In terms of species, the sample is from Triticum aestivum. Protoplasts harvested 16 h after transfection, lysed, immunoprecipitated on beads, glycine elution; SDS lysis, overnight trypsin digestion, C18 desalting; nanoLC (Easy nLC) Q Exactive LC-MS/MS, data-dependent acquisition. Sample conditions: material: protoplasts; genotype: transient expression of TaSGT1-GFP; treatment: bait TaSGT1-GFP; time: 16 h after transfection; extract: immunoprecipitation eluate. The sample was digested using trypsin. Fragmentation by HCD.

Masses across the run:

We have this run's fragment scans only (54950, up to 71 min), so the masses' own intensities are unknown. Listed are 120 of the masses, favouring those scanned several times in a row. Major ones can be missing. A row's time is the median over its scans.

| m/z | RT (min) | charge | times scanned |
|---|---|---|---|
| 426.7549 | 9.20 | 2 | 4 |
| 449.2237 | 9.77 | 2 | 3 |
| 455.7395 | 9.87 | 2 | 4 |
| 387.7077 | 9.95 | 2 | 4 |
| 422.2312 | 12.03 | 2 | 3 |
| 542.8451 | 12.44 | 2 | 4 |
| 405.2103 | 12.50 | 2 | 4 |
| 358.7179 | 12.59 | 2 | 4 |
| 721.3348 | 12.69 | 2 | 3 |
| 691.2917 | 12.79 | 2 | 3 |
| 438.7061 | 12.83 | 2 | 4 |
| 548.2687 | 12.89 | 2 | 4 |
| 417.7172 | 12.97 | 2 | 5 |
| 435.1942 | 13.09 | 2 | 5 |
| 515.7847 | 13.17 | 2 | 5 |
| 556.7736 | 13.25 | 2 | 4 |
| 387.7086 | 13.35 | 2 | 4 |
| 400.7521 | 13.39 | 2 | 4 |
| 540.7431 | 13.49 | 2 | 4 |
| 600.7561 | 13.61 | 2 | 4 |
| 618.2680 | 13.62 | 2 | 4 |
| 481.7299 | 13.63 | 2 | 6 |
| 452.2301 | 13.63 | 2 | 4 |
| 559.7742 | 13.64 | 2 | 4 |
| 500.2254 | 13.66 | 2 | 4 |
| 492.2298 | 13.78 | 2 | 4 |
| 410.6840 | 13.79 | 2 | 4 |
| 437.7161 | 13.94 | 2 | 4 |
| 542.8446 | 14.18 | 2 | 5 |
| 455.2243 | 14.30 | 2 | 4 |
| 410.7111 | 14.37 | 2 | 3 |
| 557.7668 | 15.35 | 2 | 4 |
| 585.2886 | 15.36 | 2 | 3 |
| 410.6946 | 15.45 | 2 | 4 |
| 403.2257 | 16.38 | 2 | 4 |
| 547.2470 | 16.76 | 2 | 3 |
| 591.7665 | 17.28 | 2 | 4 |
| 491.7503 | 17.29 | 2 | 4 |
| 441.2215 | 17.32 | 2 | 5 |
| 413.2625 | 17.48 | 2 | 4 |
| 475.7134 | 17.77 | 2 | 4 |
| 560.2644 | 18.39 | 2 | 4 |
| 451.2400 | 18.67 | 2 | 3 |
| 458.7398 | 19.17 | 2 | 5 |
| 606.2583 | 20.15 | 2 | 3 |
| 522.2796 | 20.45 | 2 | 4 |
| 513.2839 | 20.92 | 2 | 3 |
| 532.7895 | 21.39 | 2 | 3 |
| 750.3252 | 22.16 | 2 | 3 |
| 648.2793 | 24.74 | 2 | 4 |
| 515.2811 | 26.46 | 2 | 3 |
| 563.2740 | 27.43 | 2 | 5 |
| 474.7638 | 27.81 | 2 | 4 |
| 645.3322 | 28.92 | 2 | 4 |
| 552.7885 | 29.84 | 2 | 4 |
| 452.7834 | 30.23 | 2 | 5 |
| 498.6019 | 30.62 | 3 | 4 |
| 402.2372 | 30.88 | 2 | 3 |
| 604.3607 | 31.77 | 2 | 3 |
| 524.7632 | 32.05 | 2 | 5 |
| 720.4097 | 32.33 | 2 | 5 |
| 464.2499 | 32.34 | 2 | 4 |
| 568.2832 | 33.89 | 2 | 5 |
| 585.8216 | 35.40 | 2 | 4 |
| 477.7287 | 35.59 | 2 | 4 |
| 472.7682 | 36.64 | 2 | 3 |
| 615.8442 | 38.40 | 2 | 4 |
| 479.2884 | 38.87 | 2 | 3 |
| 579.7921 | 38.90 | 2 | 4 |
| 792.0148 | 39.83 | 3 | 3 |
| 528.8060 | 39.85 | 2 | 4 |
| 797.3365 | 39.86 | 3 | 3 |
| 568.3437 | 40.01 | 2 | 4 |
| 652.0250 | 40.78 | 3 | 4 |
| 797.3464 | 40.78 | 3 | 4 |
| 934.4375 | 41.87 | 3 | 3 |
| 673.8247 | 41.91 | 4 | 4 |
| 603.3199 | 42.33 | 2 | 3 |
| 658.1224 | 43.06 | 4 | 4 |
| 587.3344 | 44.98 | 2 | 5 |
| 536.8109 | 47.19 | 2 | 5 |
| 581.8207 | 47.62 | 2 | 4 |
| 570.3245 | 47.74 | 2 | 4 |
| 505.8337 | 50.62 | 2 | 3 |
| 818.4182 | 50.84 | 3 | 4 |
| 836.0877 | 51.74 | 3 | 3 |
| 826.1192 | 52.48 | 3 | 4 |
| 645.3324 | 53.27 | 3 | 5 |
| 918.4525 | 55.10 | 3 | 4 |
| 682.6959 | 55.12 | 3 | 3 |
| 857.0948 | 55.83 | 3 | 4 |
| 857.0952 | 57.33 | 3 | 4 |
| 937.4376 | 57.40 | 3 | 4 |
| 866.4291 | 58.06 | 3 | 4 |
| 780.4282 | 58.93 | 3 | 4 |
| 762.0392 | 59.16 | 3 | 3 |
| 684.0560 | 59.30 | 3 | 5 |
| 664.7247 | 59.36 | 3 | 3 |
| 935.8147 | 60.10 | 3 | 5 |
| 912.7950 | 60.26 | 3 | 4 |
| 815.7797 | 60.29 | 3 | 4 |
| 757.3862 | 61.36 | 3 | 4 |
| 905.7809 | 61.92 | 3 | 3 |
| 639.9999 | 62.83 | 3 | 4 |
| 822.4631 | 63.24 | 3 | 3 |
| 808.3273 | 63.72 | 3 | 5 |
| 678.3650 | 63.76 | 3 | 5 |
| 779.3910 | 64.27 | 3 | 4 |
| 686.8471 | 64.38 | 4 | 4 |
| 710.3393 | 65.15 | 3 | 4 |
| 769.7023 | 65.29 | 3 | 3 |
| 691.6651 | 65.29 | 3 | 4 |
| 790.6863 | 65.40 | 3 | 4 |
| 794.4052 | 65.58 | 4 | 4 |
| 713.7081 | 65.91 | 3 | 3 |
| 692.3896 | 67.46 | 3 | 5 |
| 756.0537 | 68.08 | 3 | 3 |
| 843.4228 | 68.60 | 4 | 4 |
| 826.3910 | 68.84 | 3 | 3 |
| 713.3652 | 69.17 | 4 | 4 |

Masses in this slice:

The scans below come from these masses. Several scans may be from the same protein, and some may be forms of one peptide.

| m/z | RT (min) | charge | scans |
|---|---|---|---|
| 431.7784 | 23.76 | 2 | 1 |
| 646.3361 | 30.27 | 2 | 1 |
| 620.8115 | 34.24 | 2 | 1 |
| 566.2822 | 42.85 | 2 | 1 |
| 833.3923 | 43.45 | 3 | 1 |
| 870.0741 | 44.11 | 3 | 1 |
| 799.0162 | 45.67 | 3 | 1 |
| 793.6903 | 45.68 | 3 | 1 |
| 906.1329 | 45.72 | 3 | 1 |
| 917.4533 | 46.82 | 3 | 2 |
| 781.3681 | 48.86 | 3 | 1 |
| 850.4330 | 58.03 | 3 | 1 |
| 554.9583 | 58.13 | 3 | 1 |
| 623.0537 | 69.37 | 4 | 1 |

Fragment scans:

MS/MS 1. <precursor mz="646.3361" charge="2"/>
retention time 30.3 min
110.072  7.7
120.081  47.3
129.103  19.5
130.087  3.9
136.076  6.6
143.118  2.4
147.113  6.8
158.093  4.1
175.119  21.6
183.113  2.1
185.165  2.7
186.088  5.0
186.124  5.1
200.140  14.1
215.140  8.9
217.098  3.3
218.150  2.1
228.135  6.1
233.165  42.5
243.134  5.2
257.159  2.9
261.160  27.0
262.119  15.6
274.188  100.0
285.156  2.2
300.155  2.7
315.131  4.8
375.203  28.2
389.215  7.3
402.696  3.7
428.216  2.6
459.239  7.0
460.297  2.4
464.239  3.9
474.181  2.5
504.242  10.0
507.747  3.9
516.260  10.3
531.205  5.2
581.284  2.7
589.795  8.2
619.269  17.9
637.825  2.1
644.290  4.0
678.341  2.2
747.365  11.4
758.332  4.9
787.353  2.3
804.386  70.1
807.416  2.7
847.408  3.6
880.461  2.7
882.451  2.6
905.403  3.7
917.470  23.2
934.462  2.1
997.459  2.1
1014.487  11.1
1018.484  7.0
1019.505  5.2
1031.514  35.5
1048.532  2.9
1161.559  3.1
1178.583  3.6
Putative IDs:
- LFNLGKDDDVR (0.99)
Protein: 40S ribosomal protein S6 (LOC123187217, W5C8N6)
Peak labels: 274.188 y(2), 804.386 y(7), 120.081 Imm-F, 233.165 a(2), 1031.514 y(9), 375.203 b(3), 261.160 b(2), 917.470 y(8), 175.119 y(1), 619.269 y(5), 262.119 internal FN, 200.140 internal NL-CO, 747.365 y(6), 1014.487 y(9)-NH3, 516.260 y(9) 2+, 504.242 y(4), 589.795 y(10) 2+, 389.215 y(3), 459.239 y(8) 2+, 1018.484 b(9), 228.135 internal NL, 186.124 internal GK, 158.093 y(1)-NH3, 507.747 y(9)-NH3 2+, 402.696 y(7) 2+, 1178.583 y(10), 1161.559 y(10)-NH3, 257.159 y(2)-NH3, 581.284 y(10)-NH3 2+, 474.181 internal KDDD, 787.353 y(7)-NH3, 285.156 internal NLG, 637.825 precursor-NH3 2+

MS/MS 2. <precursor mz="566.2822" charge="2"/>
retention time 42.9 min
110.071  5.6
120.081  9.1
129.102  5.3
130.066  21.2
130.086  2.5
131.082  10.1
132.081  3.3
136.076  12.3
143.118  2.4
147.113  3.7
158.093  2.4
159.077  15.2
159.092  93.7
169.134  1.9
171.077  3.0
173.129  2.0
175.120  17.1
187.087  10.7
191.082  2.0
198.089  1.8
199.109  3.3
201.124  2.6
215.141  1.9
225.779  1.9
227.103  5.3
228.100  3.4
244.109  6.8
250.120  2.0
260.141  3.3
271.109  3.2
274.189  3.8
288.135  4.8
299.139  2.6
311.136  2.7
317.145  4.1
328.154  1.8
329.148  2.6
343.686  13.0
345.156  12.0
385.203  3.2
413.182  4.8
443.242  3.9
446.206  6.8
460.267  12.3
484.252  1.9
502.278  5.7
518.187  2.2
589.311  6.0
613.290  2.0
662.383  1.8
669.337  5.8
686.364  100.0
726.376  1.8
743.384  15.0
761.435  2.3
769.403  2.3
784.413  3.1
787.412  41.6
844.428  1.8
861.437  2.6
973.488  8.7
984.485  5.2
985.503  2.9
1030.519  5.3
Putative IDs:
- TGWTPEWVR (0.99)
Protein: PLAT domain-containing protein (LOC123058062, A0A3B6EGF0)
Peak labels: 686.364 y(5), 159.092 Imm-W, 787.412 y(6), 175.120 y(1), 159.077 b(2), 343.686 y(5) 2+, 460.267 y(3), 345.156 b(3), 131.082 a(2), 973.488 y(7), 244.109 internal GW, 446.206 b(4), 589.311 y(4), 669.337 y(5)-NH3, 227.103 internal PE, 1030.519 y(8), 413.182 internal PEW, 288.135 internal WT, 443.242 y(3)-NH3, 274.189 y(2), 260.141 internal WT-CO, 199.109 internal TP, 385.203 y(6)-H2O 2+, 158.093 y(1)-NH3, 769.403 y(6)-H2O, 328.154 internal TPE

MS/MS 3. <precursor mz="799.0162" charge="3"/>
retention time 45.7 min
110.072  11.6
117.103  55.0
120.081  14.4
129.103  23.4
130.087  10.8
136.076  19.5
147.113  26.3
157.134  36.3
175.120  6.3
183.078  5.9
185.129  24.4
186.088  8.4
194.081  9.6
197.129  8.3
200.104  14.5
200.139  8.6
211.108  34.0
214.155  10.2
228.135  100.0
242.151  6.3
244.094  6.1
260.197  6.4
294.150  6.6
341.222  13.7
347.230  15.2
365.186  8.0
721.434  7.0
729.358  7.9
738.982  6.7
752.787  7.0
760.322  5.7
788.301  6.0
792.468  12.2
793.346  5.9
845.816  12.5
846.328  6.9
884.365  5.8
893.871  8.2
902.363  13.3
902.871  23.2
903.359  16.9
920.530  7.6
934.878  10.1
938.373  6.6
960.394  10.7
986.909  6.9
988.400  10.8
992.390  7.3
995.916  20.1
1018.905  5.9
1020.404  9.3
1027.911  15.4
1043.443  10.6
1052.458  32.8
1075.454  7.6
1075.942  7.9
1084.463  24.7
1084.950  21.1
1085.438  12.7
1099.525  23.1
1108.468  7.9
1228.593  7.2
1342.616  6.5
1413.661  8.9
Putative IDs:
- VQLADTYMSQAALGDANQDAM[Oxidation]K and a potassium ion in place of a proton (+37.956 Da), position not fixed by the fragments (0.40)
Protein: Ribulose bisphosphate carboxylase/oxygenase activase, chloroplastic (CFC21_052578, A0A9R1G912), if the peptide is right
Peak labels: 228.135 b(2), 211.108 b(2)-NH3, 1052.458 y(20)-CH4SO 2+, 147.113 y(1), 1084.463 y(20) 2+, 129.103 y(1)-H2O, 995.916 y(19)-CH4SO 2+, 136.076 Imm-Y, 1027.911 y(19) 2+, 341.222 b(3), 130.087 y(1)-NH3, 960.394 y(18)-CH4SO 2+, 934.878 y(17) 2+, 200.139 a(2), 365.186 y(3), 1075.942 y(20)-NH3 2+, 729.358 y(7)-CH4SO, 1075.454 y(20)-H2O 2+, 992.390 y(18) 2+, 294.150 y(2), 242.151 internal ALG, 793.346 y(7), 1018.905 y(19)-H2O 2+, 884.365 y(16) 2+

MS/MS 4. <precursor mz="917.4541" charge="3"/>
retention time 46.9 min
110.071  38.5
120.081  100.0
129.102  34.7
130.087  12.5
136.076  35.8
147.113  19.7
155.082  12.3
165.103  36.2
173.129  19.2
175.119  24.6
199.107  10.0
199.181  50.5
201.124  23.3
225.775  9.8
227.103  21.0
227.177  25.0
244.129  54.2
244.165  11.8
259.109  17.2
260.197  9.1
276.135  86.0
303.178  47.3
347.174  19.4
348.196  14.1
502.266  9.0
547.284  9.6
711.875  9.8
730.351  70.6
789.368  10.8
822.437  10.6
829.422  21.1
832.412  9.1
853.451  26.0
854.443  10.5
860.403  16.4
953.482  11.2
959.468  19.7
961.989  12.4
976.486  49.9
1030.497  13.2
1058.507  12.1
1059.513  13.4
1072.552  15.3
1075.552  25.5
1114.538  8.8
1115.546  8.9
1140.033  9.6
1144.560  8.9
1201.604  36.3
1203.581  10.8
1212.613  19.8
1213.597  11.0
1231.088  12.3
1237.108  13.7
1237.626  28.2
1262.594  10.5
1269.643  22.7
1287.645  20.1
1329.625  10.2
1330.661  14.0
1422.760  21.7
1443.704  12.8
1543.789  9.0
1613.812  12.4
Putative IDs:
- ILSGTYEGM[Oxidation]TTGTPIHVFVPNTDQR (0.99)
Protein: a variant or close relative of Chorismate synthase (LOC123098022, A0A3B6JMF7)
Peak labels: 120.081 Imm-F, 730.351 y(6), 199.181 a(2), 976.486 y(8), 303.178 y(2), 110.071 Imm-H, 136.076 Imm-Y, 1075.552 y(9), 227.177 b(2), 175.119 y(1), 201.124 internal LS, 1422.760 y(12), 829.422 y(7), 1212.613 y(10), 959.468 y(8)-NH3, 173.129 internal LS-CO, 1059.513 b(20) 2+, 1058.507 y(19) 2+, 1262.594 y(23) 2+, 199.107 internal TP, 711.875 y(12) 2+, 1140.033 y(20) 2+

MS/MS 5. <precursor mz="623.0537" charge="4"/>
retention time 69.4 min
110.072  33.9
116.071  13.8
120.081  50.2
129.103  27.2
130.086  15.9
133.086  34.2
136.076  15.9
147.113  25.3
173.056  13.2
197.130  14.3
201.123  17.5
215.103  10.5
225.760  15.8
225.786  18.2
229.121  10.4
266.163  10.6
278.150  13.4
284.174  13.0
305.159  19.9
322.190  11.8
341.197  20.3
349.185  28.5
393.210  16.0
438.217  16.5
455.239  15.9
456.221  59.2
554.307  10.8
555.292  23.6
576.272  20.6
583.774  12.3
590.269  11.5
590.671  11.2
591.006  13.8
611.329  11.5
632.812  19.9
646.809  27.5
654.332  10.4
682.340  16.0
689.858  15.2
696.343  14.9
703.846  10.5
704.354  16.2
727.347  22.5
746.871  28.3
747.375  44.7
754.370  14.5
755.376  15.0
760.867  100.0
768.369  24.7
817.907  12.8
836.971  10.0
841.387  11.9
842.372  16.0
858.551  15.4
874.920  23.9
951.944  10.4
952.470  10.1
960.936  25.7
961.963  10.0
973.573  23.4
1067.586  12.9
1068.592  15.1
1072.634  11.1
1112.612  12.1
Putative IDs: none found

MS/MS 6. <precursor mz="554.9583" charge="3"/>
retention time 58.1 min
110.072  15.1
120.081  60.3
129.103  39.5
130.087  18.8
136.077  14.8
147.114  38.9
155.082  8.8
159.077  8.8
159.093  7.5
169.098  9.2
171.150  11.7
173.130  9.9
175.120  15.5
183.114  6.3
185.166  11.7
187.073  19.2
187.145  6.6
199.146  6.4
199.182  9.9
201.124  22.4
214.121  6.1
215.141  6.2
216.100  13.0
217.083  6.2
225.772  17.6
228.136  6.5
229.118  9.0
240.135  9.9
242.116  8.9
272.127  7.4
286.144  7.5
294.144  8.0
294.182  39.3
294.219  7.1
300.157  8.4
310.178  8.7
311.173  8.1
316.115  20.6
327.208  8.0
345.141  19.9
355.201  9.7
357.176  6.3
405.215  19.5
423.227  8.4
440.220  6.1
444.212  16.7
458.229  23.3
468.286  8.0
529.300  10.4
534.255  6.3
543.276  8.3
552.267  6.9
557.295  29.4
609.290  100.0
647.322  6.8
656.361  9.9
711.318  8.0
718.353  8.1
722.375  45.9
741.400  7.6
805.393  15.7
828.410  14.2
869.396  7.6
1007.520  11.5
Putative IDs:
- ISQEVVGDLLGEEFK (0.99)
Protein: 40S ribosomal protein S6 (LOC123187217, W5C8N6)
Peak labels: 609.290 y(5), 120.081 Imm-F, 722.375 y(6), 129.103 y(1)-H2O, 294.182 y(2), 147.114 y(1), 557.295 b(5), 458.229 b(4), 201.124 b(2), 316.115 internal GEE, 345.141 internal SQE, 405.215 y(3)-H2O, 187.073 internal GE, 130.087 y(1)-NH3, 444.212 internal SQEV, 828.410 b(8), 216.100 internal SQ, 171.150 internal VV-CO, 1007.520 y(9), 529.300 a(5), 656.361 b(6), 173.130 a(2), 229.118 internal EV, 159.077 internal GE-CO, 423.227 y(3), 300.157 internal LGE, 311.173 b(3)-H2O, 272.127 internal VGD, 552.267 y(4), 199.146 internal VV, 183.114 b(2)-H2O, 534.255 y(4)-H2O, 357.176 internal QEV, 440.220 b(4)-H2O

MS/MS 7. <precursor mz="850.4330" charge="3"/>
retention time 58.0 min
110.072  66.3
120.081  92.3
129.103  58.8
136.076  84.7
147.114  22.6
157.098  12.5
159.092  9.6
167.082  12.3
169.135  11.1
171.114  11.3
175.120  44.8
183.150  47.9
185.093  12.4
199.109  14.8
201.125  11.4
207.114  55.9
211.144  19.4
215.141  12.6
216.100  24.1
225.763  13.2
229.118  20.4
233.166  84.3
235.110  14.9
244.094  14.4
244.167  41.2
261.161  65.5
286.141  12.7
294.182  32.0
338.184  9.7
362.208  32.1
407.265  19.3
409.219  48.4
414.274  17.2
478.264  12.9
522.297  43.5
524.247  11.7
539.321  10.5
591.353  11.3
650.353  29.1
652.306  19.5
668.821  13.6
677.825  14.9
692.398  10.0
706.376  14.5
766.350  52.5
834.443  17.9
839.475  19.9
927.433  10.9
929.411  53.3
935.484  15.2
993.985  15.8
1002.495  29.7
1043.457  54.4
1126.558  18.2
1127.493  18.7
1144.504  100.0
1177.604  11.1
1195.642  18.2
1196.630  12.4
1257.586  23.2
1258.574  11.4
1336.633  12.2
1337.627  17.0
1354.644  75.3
Putative IDs:
- FITPSPPVLDQPLTNYNQDAYR (0.90)
Protein: Eukaryotic translation initiation factor 3 subunit L (CFC21_034793, A0A9R1F4G0)
Peak labels: 1144.504 y(9), 120.081 Imm-F, 136.076 Imm-Y, 233.166 a(2), 1354.644 y(11), 261.161 b(2), 207.114 internal AY-CO, 1043.457 y(8), 929.411 y(7), 766.350 y(6), 409.219 y(3), 183.150 internal PL-CO, 175.120 y(1), 522.297 internal PPVLD, 362.208 b(3), 294.182 internal PPV, 1002.495 y(17) 2+, 650.353 internal PPVLDQ, 216.100 internal TN, 1257.586 y(10), 229.118 internal LD, 839.475 b(8), 652.306 y(5), 211.144 internal PL, 407.265 internal PPVL, 1195.642 b(11), 1337.627 y(11)-NH3, 993.985 y(17)-NH3 2+, 235.110 internal AY, 677.825 y(11) 2+, 199.109 internal TP, 244.094 internal DQ, 668.821 y(11)-H2O 2+, 478.264 internal PSPPV, 286.141 internal TPS, 215.141 internal IT, 157.098 internal PS-CO, 185.093 internal PS, 167.082 internal PS-H2O, 1336.633 y(11)-H2O, 524.247 y(4), 201.125 internal LD-CO, 171.114 internal TP-CO, 591.353 internal PSPPVL, 338.184 y(2)

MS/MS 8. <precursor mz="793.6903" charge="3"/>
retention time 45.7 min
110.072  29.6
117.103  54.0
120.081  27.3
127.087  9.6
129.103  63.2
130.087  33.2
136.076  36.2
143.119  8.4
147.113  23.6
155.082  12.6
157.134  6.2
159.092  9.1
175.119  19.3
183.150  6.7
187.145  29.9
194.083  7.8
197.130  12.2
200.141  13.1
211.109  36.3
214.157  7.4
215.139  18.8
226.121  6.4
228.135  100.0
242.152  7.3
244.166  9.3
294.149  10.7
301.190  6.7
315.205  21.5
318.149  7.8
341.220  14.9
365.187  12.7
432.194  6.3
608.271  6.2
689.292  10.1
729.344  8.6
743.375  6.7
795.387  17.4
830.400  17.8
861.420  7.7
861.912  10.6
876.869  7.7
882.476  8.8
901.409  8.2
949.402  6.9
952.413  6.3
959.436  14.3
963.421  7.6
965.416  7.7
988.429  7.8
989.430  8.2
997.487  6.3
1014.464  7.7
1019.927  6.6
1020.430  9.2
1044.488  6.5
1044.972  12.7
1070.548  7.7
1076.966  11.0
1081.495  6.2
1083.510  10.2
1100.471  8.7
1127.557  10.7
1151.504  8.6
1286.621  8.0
Putative IDs:
- VQLADTYMSQAALGDANQDAM[Oxidation]K with a sodium ion in place of a proton (+21.982 Da); the site is not settled (0.40)
Protein: Ribulose bisphosphate carboxylase/oxygenase activase, chloroplastic (CFC21_052578, A0A9R1G912), if the peptide is right
Peak labels: 228.135 b(2), 129.103 y(1)-H2O, 211.109 b(2)-NH3, 136.076 Imm-Y, 130.087 y(1)-NH3, 147.113 y(1), 341.220 b(3), 200.141 a(2), 365.187 y(3), 294.149 y(2), 1020.430 y(19) 2+ isotope, 1100.471 y(10), 242.152 internal ALG, 301.190 y(3)-CH4SO, 1019.927 y(19) 2+, 608.271 y(5)

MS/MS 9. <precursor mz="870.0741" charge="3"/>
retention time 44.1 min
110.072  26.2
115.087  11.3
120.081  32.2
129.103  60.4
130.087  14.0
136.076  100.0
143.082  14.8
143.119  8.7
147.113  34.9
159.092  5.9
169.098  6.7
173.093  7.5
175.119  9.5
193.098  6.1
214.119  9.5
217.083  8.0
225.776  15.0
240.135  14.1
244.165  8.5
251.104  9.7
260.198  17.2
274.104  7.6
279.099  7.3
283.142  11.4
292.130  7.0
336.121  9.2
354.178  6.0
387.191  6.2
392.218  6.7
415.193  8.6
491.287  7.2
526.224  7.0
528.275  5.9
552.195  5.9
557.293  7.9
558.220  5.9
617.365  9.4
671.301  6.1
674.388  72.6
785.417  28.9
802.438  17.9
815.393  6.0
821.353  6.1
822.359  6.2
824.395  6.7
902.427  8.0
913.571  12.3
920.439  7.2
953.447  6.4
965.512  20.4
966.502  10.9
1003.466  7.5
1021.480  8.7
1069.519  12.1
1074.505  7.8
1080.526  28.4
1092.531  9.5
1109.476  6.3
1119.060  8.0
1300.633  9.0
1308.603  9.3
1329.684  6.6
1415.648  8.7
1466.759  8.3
Putative IDs:
- EKEGLESFTATDGYDYQGGSNVLK (0.99)
Protein: Eukaryotic translation initiation factor 3 subunit L (CFC21_034793, A0A9R1F4G0)
Peak labels: 136.076 Imm-Y, 674.388 y(7), 129.103 y(1)-H2O, 147.113 y(1), 120.081 Imm-F, 785.417 y(8)-NH3, 1080.526 y(10), 965.512 y(9), 802.438 y(8), 260.198 y(2), 240.135 b(2)-H2O, 130.087 y(1)-NH3, 251.104 internal YD-CO, 1092.531 b(10), 214.119 internal NV, 617.365 y(6), 1308.603 b(12), 336.121 internal DGY, 1300.633 y(12), 1415.648 y(13), 1021.480 b(9), 217.083 internal ES, 902.427 b(8)-H2O, 557.293 b(5), 1074.505 b(10)-H2O, 274.104 internal TDG, 1003.466 b(9)-H2O, 173.093 internal TA, 279.099 internal YD, 920.439 b(8), 292.130 internal YQ, 953.447 y(18)-NH3 2+, 387.191 b(3), 822.359 b(15) 2+

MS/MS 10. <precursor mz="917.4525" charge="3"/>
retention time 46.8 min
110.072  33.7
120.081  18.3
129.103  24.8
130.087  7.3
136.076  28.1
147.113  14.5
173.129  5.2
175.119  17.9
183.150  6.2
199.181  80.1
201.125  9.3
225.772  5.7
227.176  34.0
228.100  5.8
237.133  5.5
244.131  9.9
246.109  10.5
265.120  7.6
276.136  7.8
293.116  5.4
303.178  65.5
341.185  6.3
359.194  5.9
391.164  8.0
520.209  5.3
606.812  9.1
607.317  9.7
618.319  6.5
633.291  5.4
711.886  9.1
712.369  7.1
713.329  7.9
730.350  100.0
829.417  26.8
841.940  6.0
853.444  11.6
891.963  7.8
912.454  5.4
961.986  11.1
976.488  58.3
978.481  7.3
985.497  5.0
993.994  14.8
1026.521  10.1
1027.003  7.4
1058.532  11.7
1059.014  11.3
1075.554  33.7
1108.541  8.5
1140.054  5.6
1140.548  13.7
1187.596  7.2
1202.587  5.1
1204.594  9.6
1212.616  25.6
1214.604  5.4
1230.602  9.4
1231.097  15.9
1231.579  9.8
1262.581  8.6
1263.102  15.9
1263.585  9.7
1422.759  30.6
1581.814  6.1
The same precursor as scan 4 and at about the same time. Shared peaks include scan 4's y(7), y(8), y(9), y(10), y(12), y(12) 2+, y(20) 2+ and y(23) 2+.
Putative IDs:
- ILSGTYEGM[Oxidation]TTGTPIHVFVPNTDQR (0.99)
Protein: a variant or close relative of Chorismate synthase (LOC123098022, A0A3B6JMF7)
Peak labels: 730.350 y(6), 199.181 a(2), 303.178 y(2), 976.488 y(8), 227.176 b(2), 110.072 Imm-H, 1075.554 y(9), 1422.759 y(12), 136.076 Imm-Y, 829.417 y(7), 1212.616 y(10), 120.081 Imm-F, 175.119 y(1), 1231.097 y(23)-CH4SO 2+ isotope, 993.994 y(18) 2+, 1140.548 y(20) 2+ isotope, 1058.532 y(9)-NH3, 246.109 internal SGT, 607.317 y(10) 2+ isotope, 1230.602 y(23)-CH4SO 2+, 201.125 internal LS, 606.812 y(10) 2+, 711.886 y(12) 2+, 1262.581 y(23) 2+, 713.329 y(6)-NH3, 891.963 y(16) 2+, 265.120 internal TY, 359.194 internal LSGT, 228.100 internal SGT-H2O, 1140.054 y(20) 2+, 633.291 y(5), 293.116 internal YE, 173.129 internal LS-CO

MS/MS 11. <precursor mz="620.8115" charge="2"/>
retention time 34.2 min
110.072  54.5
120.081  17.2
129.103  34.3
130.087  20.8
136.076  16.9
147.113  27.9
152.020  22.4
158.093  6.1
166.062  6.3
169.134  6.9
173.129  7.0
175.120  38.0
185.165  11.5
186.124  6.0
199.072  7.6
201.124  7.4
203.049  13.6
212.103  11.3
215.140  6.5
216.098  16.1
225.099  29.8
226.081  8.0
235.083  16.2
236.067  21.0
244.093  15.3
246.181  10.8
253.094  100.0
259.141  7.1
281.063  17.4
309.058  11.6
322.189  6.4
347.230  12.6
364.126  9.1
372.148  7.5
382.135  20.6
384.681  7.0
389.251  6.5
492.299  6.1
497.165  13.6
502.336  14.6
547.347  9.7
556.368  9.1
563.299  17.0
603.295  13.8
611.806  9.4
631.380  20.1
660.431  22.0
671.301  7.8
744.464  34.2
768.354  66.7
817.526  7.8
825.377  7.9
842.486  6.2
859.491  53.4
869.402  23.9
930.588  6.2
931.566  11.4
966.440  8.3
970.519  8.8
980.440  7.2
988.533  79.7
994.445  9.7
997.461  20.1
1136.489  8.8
Putative IDs:
- DHEDIELLTR (0.99)
Protein: Chorismate synthase (LOC123098022, A0A3B6JMF7)
Peak labels: 253.094 b(2), 988.533 y(8), 110.072 Imm-H, 859.491 y(7), 175.120 y(1), 744.464 y(6), 225.099 a(2), 382.135 b(3), 631.380 y(5), 563.299 y(9) 2+, 235.083 b(2)-H2O, 502.336 y(4), 497.165 b(4), 611.806 precursor-H2O 2+, 364.126 b(3)-H2O, 970.519 y(8)-H2O, 259.141 y(2)-NH3, 389.251 y(3), 215.140 internal LT, 158.093 y(1)-NH3

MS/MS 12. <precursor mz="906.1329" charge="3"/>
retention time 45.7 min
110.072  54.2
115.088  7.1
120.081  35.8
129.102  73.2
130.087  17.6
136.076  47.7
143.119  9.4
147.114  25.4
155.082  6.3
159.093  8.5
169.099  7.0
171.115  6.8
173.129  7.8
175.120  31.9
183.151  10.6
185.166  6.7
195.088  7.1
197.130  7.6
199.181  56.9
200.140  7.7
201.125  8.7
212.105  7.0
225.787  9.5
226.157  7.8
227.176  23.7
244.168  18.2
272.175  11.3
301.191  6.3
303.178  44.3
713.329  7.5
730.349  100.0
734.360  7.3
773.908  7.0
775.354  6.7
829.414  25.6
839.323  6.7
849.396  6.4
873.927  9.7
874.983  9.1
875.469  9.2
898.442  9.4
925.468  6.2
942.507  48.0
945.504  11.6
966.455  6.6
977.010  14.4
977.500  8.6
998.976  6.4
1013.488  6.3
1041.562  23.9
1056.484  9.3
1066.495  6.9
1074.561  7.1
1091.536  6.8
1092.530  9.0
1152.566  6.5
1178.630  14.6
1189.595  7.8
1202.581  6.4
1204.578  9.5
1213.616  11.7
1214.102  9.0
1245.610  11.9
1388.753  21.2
Putative IDs:
- ILSGTYEGM[Oxidation]TTGTPIHVLVPNTDQR (0.90)
Protein: Chorismate synthase (LOC123098022, A0A3B6JMF7)
Peak labels: 730.349 y(6), 199.181 a(2), 110.072 Imm-H, 942.507 y(8), 136.076 Imm-Y, 303.178 y(2), 175.120 y(1), 829.414 y(7), 1041.562 y(9), 227.176 b(2), 1388.753 y(12), 1178.630 y(10), 977.010 y(18) 2+, 1245.610 y(23) 2+, 874.983 y(16) 2+, 201.125 internal LS, 173.129 internal LS-CO, 197.130 internal VP, 713.329 y(6)-NH3, 212.105 internal PN, 773.908 y(14) 2+, 925.468 y(8)-NH3

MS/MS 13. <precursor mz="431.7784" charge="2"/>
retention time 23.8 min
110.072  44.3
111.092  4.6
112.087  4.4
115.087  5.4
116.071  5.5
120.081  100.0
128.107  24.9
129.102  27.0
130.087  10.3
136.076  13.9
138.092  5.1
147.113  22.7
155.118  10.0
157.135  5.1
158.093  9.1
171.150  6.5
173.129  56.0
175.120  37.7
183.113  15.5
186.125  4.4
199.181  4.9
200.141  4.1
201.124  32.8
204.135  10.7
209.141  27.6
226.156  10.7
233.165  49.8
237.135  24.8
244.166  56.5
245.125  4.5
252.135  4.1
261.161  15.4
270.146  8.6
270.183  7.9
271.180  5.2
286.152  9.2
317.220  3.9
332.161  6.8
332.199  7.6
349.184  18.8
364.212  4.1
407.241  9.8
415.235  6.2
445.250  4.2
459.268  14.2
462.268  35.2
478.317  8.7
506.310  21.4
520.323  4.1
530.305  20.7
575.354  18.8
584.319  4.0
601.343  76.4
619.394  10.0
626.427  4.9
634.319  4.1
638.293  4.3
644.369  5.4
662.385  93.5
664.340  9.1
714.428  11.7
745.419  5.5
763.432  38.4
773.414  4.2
Putative IDs:
- HVLGVIPK (0.95)
Peak labels: 244.166 y(2), 110.072 Imm-H, 209.141 a(2), 129.102 y(1)-H2O, 237.135 b(2), 147.113 y(1), 506.310 b(5), 226.156 y(2)-H2O, 130.087 y(1)-NH3, 619.394 b(6), 407.241 b(4), 478.317 a(5), 270.183 internal VLG, 626.427 y(6)

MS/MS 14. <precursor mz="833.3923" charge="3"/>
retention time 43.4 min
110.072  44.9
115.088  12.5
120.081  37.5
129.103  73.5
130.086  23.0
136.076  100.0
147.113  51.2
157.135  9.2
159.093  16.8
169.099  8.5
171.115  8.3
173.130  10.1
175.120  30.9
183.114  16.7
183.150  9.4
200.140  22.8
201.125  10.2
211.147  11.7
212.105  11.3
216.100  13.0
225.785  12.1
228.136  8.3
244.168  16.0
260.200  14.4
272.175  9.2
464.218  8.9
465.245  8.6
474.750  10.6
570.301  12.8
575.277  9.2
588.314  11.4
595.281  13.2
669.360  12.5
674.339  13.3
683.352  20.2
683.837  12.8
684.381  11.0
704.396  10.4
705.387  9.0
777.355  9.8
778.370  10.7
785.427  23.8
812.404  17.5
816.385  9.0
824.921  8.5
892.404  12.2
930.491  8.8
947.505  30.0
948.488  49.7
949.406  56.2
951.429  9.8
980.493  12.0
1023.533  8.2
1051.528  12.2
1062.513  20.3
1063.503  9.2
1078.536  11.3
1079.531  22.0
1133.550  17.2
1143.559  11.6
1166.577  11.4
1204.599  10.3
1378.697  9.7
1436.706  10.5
Putative IDs:
- RVQ[Deamidated]LADTYMSQAALGDANQDAMK (0.85)
Protein: Ribulose bisphosphate carboxylase/oxygenase activase, chloroplastic (CFC21_052578, A0A9R1G912)
Peak labels: 136.076 Imm-Y, 129.103 y(1)-H2O, 949.406 y(9), 147.113 y(1), 948.488 b(8), 120.081 b(2)-NH3 2+, 785.427 b(7), 130.086 y(1)-NH3, 1079.531 b(9), 1062.513 b(9)-NH3, 1133.550 y(11), 674.339 b(12)-H2O 2+, 892.404 y(8), 1051.528 a(9), 1166.577 b(10), 684.381 b(6), 474.750 b(8) 2+, 1436.706 b(13), 777.355 y(7), 575.277 b(10)-NH3 2+, 464.218 y(4), 930.491 b(8)-H2O

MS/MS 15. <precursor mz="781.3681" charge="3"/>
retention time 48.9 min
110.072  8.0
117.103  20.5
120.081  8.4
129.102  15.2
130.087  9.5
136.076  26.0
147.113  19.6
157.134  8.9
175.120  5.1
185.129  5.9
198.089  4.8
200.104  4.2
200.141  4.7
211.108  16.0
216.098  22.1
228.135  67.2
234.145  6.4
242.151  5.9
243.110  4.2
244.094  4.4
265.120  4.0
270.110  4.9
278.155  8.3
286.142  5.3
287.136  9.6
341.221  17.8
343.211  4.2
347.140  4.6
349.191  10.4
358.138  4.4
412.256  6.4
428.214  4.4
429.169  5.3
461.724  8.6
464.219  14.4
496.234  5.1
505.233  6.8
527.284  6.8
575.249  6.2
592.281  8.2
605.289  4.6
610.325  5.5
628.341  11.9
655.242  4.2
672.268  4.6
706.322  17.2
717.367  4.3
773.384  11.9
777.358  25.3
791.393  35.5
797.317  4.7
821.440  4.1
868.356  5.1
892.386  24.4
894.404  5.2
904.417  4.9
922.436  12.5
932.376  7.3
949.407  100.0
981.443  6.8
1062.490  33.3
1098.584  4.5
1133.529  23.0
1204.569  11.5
Putative IDs:
- VQLADTYMSQAALGDANQDAMK selected as M+1 (0.99)
Protein: Ribulose bisphosphate carboxylase/oxygenase activase, chloroplastic (CFC21_052578, A0A9R1G912)
Peak labels: 949.407 y(9), 228.135 b(2), 791.393 b(7), 1062.490 y(10), 136.076 Imm-Y, 777.358 y(7), 892.386 y(8), 1133.529 y(11), 216.098 internal SQ, 147.113 y(1), 341.221 b(3), 706.322 y(6), 211.108 b(2)-NH3, 129.102 y(1)-H2O, 464.219 y(4), 922.436 b(8), 773.384 b(7)-H2O, 1204.569 y(12), 349.191 y(3), 287.136 internal SQA, 130.087 y(1)-NH3, 157.134 internal LA-CO, 278.155 y(2), 592.281 y(5), 932.376 y(9)-NH3, 527.284 b(5), 412.256 b(4), 575.249 y(5)-NH3, 242.151 internal QL, 185.129 internal LA, 610.325 b(6)-H2O, 286.142 internal LGD, 198.089 internal SQ-H2O, 200.141 a(2), 347.140 internal MSQ, 244.094 internal QD, 358.138 internal NQD, 428.214 internal QLAD, 200.104 internal QA, 243.110 internal NQ, 265.120 internal TY

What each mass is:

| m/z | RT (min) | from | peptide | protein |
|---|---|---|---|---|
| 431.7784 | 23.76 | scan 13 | HVLGVIPK | - |
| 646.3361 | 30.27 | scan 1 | LFNLGKDDDVR | 40S ribosomal protein S6 (W5C8N6) |
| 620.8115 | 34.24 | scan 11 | DHEDIELLTR | Chorismate synthase (A0A3B6JMF7) |
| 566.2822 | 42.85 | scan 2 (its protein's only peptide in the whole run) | TGWTPEWVR | PLAT domain-containing protein (A0A3B6EGF0) (rests on one peptide) |
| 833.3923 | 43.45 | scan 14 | RVQ[Deamidated]LADTYMSQAALGDANQDAMK | Ribulose bisphosphate carboxylase/oxygenase activase, chloroplastic (A0A9R1G912) |
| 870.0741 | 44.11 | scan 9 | EKEGLESFTATDGYDYQGGSNVLK | Eukaryotic translation initiation factor 3 subunit L (A0A9R1F4G0) |
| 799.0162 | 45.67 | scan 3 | VQLADTYMSQAALGDANQDAM[Oxidation]K with a potassium ion in place of a proton (+37.956 Da); the site is not settled (only a guess) | Ribulose bisphosphate carboxylase/oxygenase activase, chloroplastic (A0A9R1G912), if the peptide is right |
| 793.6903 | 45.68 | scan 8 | VQLADTYMSQAALGDANQDAM[Oxidation]K, carrying a sodium ion in place of a proton (+21.982 Da) at an undetermined site (only a guess) | Ribulose bisphosphate carboxylase/oxygenase activase, chloroplastic (A0A9R1G912), if the peptide is right |
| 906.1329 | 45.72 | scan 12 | ILSGTYEGM[Oxidation]TTGTPIHVLVPNTDQR | Chorismate synthase (A0A3B6JMF7) |
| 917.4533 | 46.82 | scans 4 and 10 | ILSGTYEGM[Oxidation]TTGTPIHVFVPNTDQR | a variant or close relative of Chorismate synthase (A0A3B6JMF7) |
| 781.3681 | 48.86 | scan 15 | VQLADTYMSQAALGDANQDAMK selected as M+1 | Ribulose bisphosphate carboxylase/oxygenase activase, chloroplastic (A0A9R1G912) |
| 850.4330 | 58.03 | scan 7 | FITPSPPVLDQPLTNYNQDAYR | Eukaryotic translation initiation factor 3 subunit L (A0A9R1F4G0) |
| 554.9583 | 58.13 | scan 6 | ISQEVVGDLLGEEFK | 40S ribosomal protein S6 (W5C8N6) |
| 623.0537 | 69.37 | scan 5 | unlabelled | - |

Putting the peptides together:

- Scans 1 and 6: 2 peptides of 40S ribosomal protein S6 (LOC123187217, W5C8N6). These scans cover residues 32-46 and 146-156 of its 250 residues.
- Scans 4, 10, 11 and 12: 3 peptides of Chorismate synthase (LOC123098022, A0A3B6JMF7) or of its close relatives.
- Scans 7 and 9: 2 peptides of Eukaryotic translation initiation factor 3 subunit L (CFC21_034793, A0A9R1F4G0). These scans cover residues 206-229 and 386-407 of its 522 residues.
- Scans 14 and 15: 2 peptides of Ribulose bisphosphate carboxylase/oxygenase activase, chloroplastic (CFC21_052578, A0A9R1G912). These scans cover residues 399-421 of its 464 residues. Scans 3 and 8 may belong here too.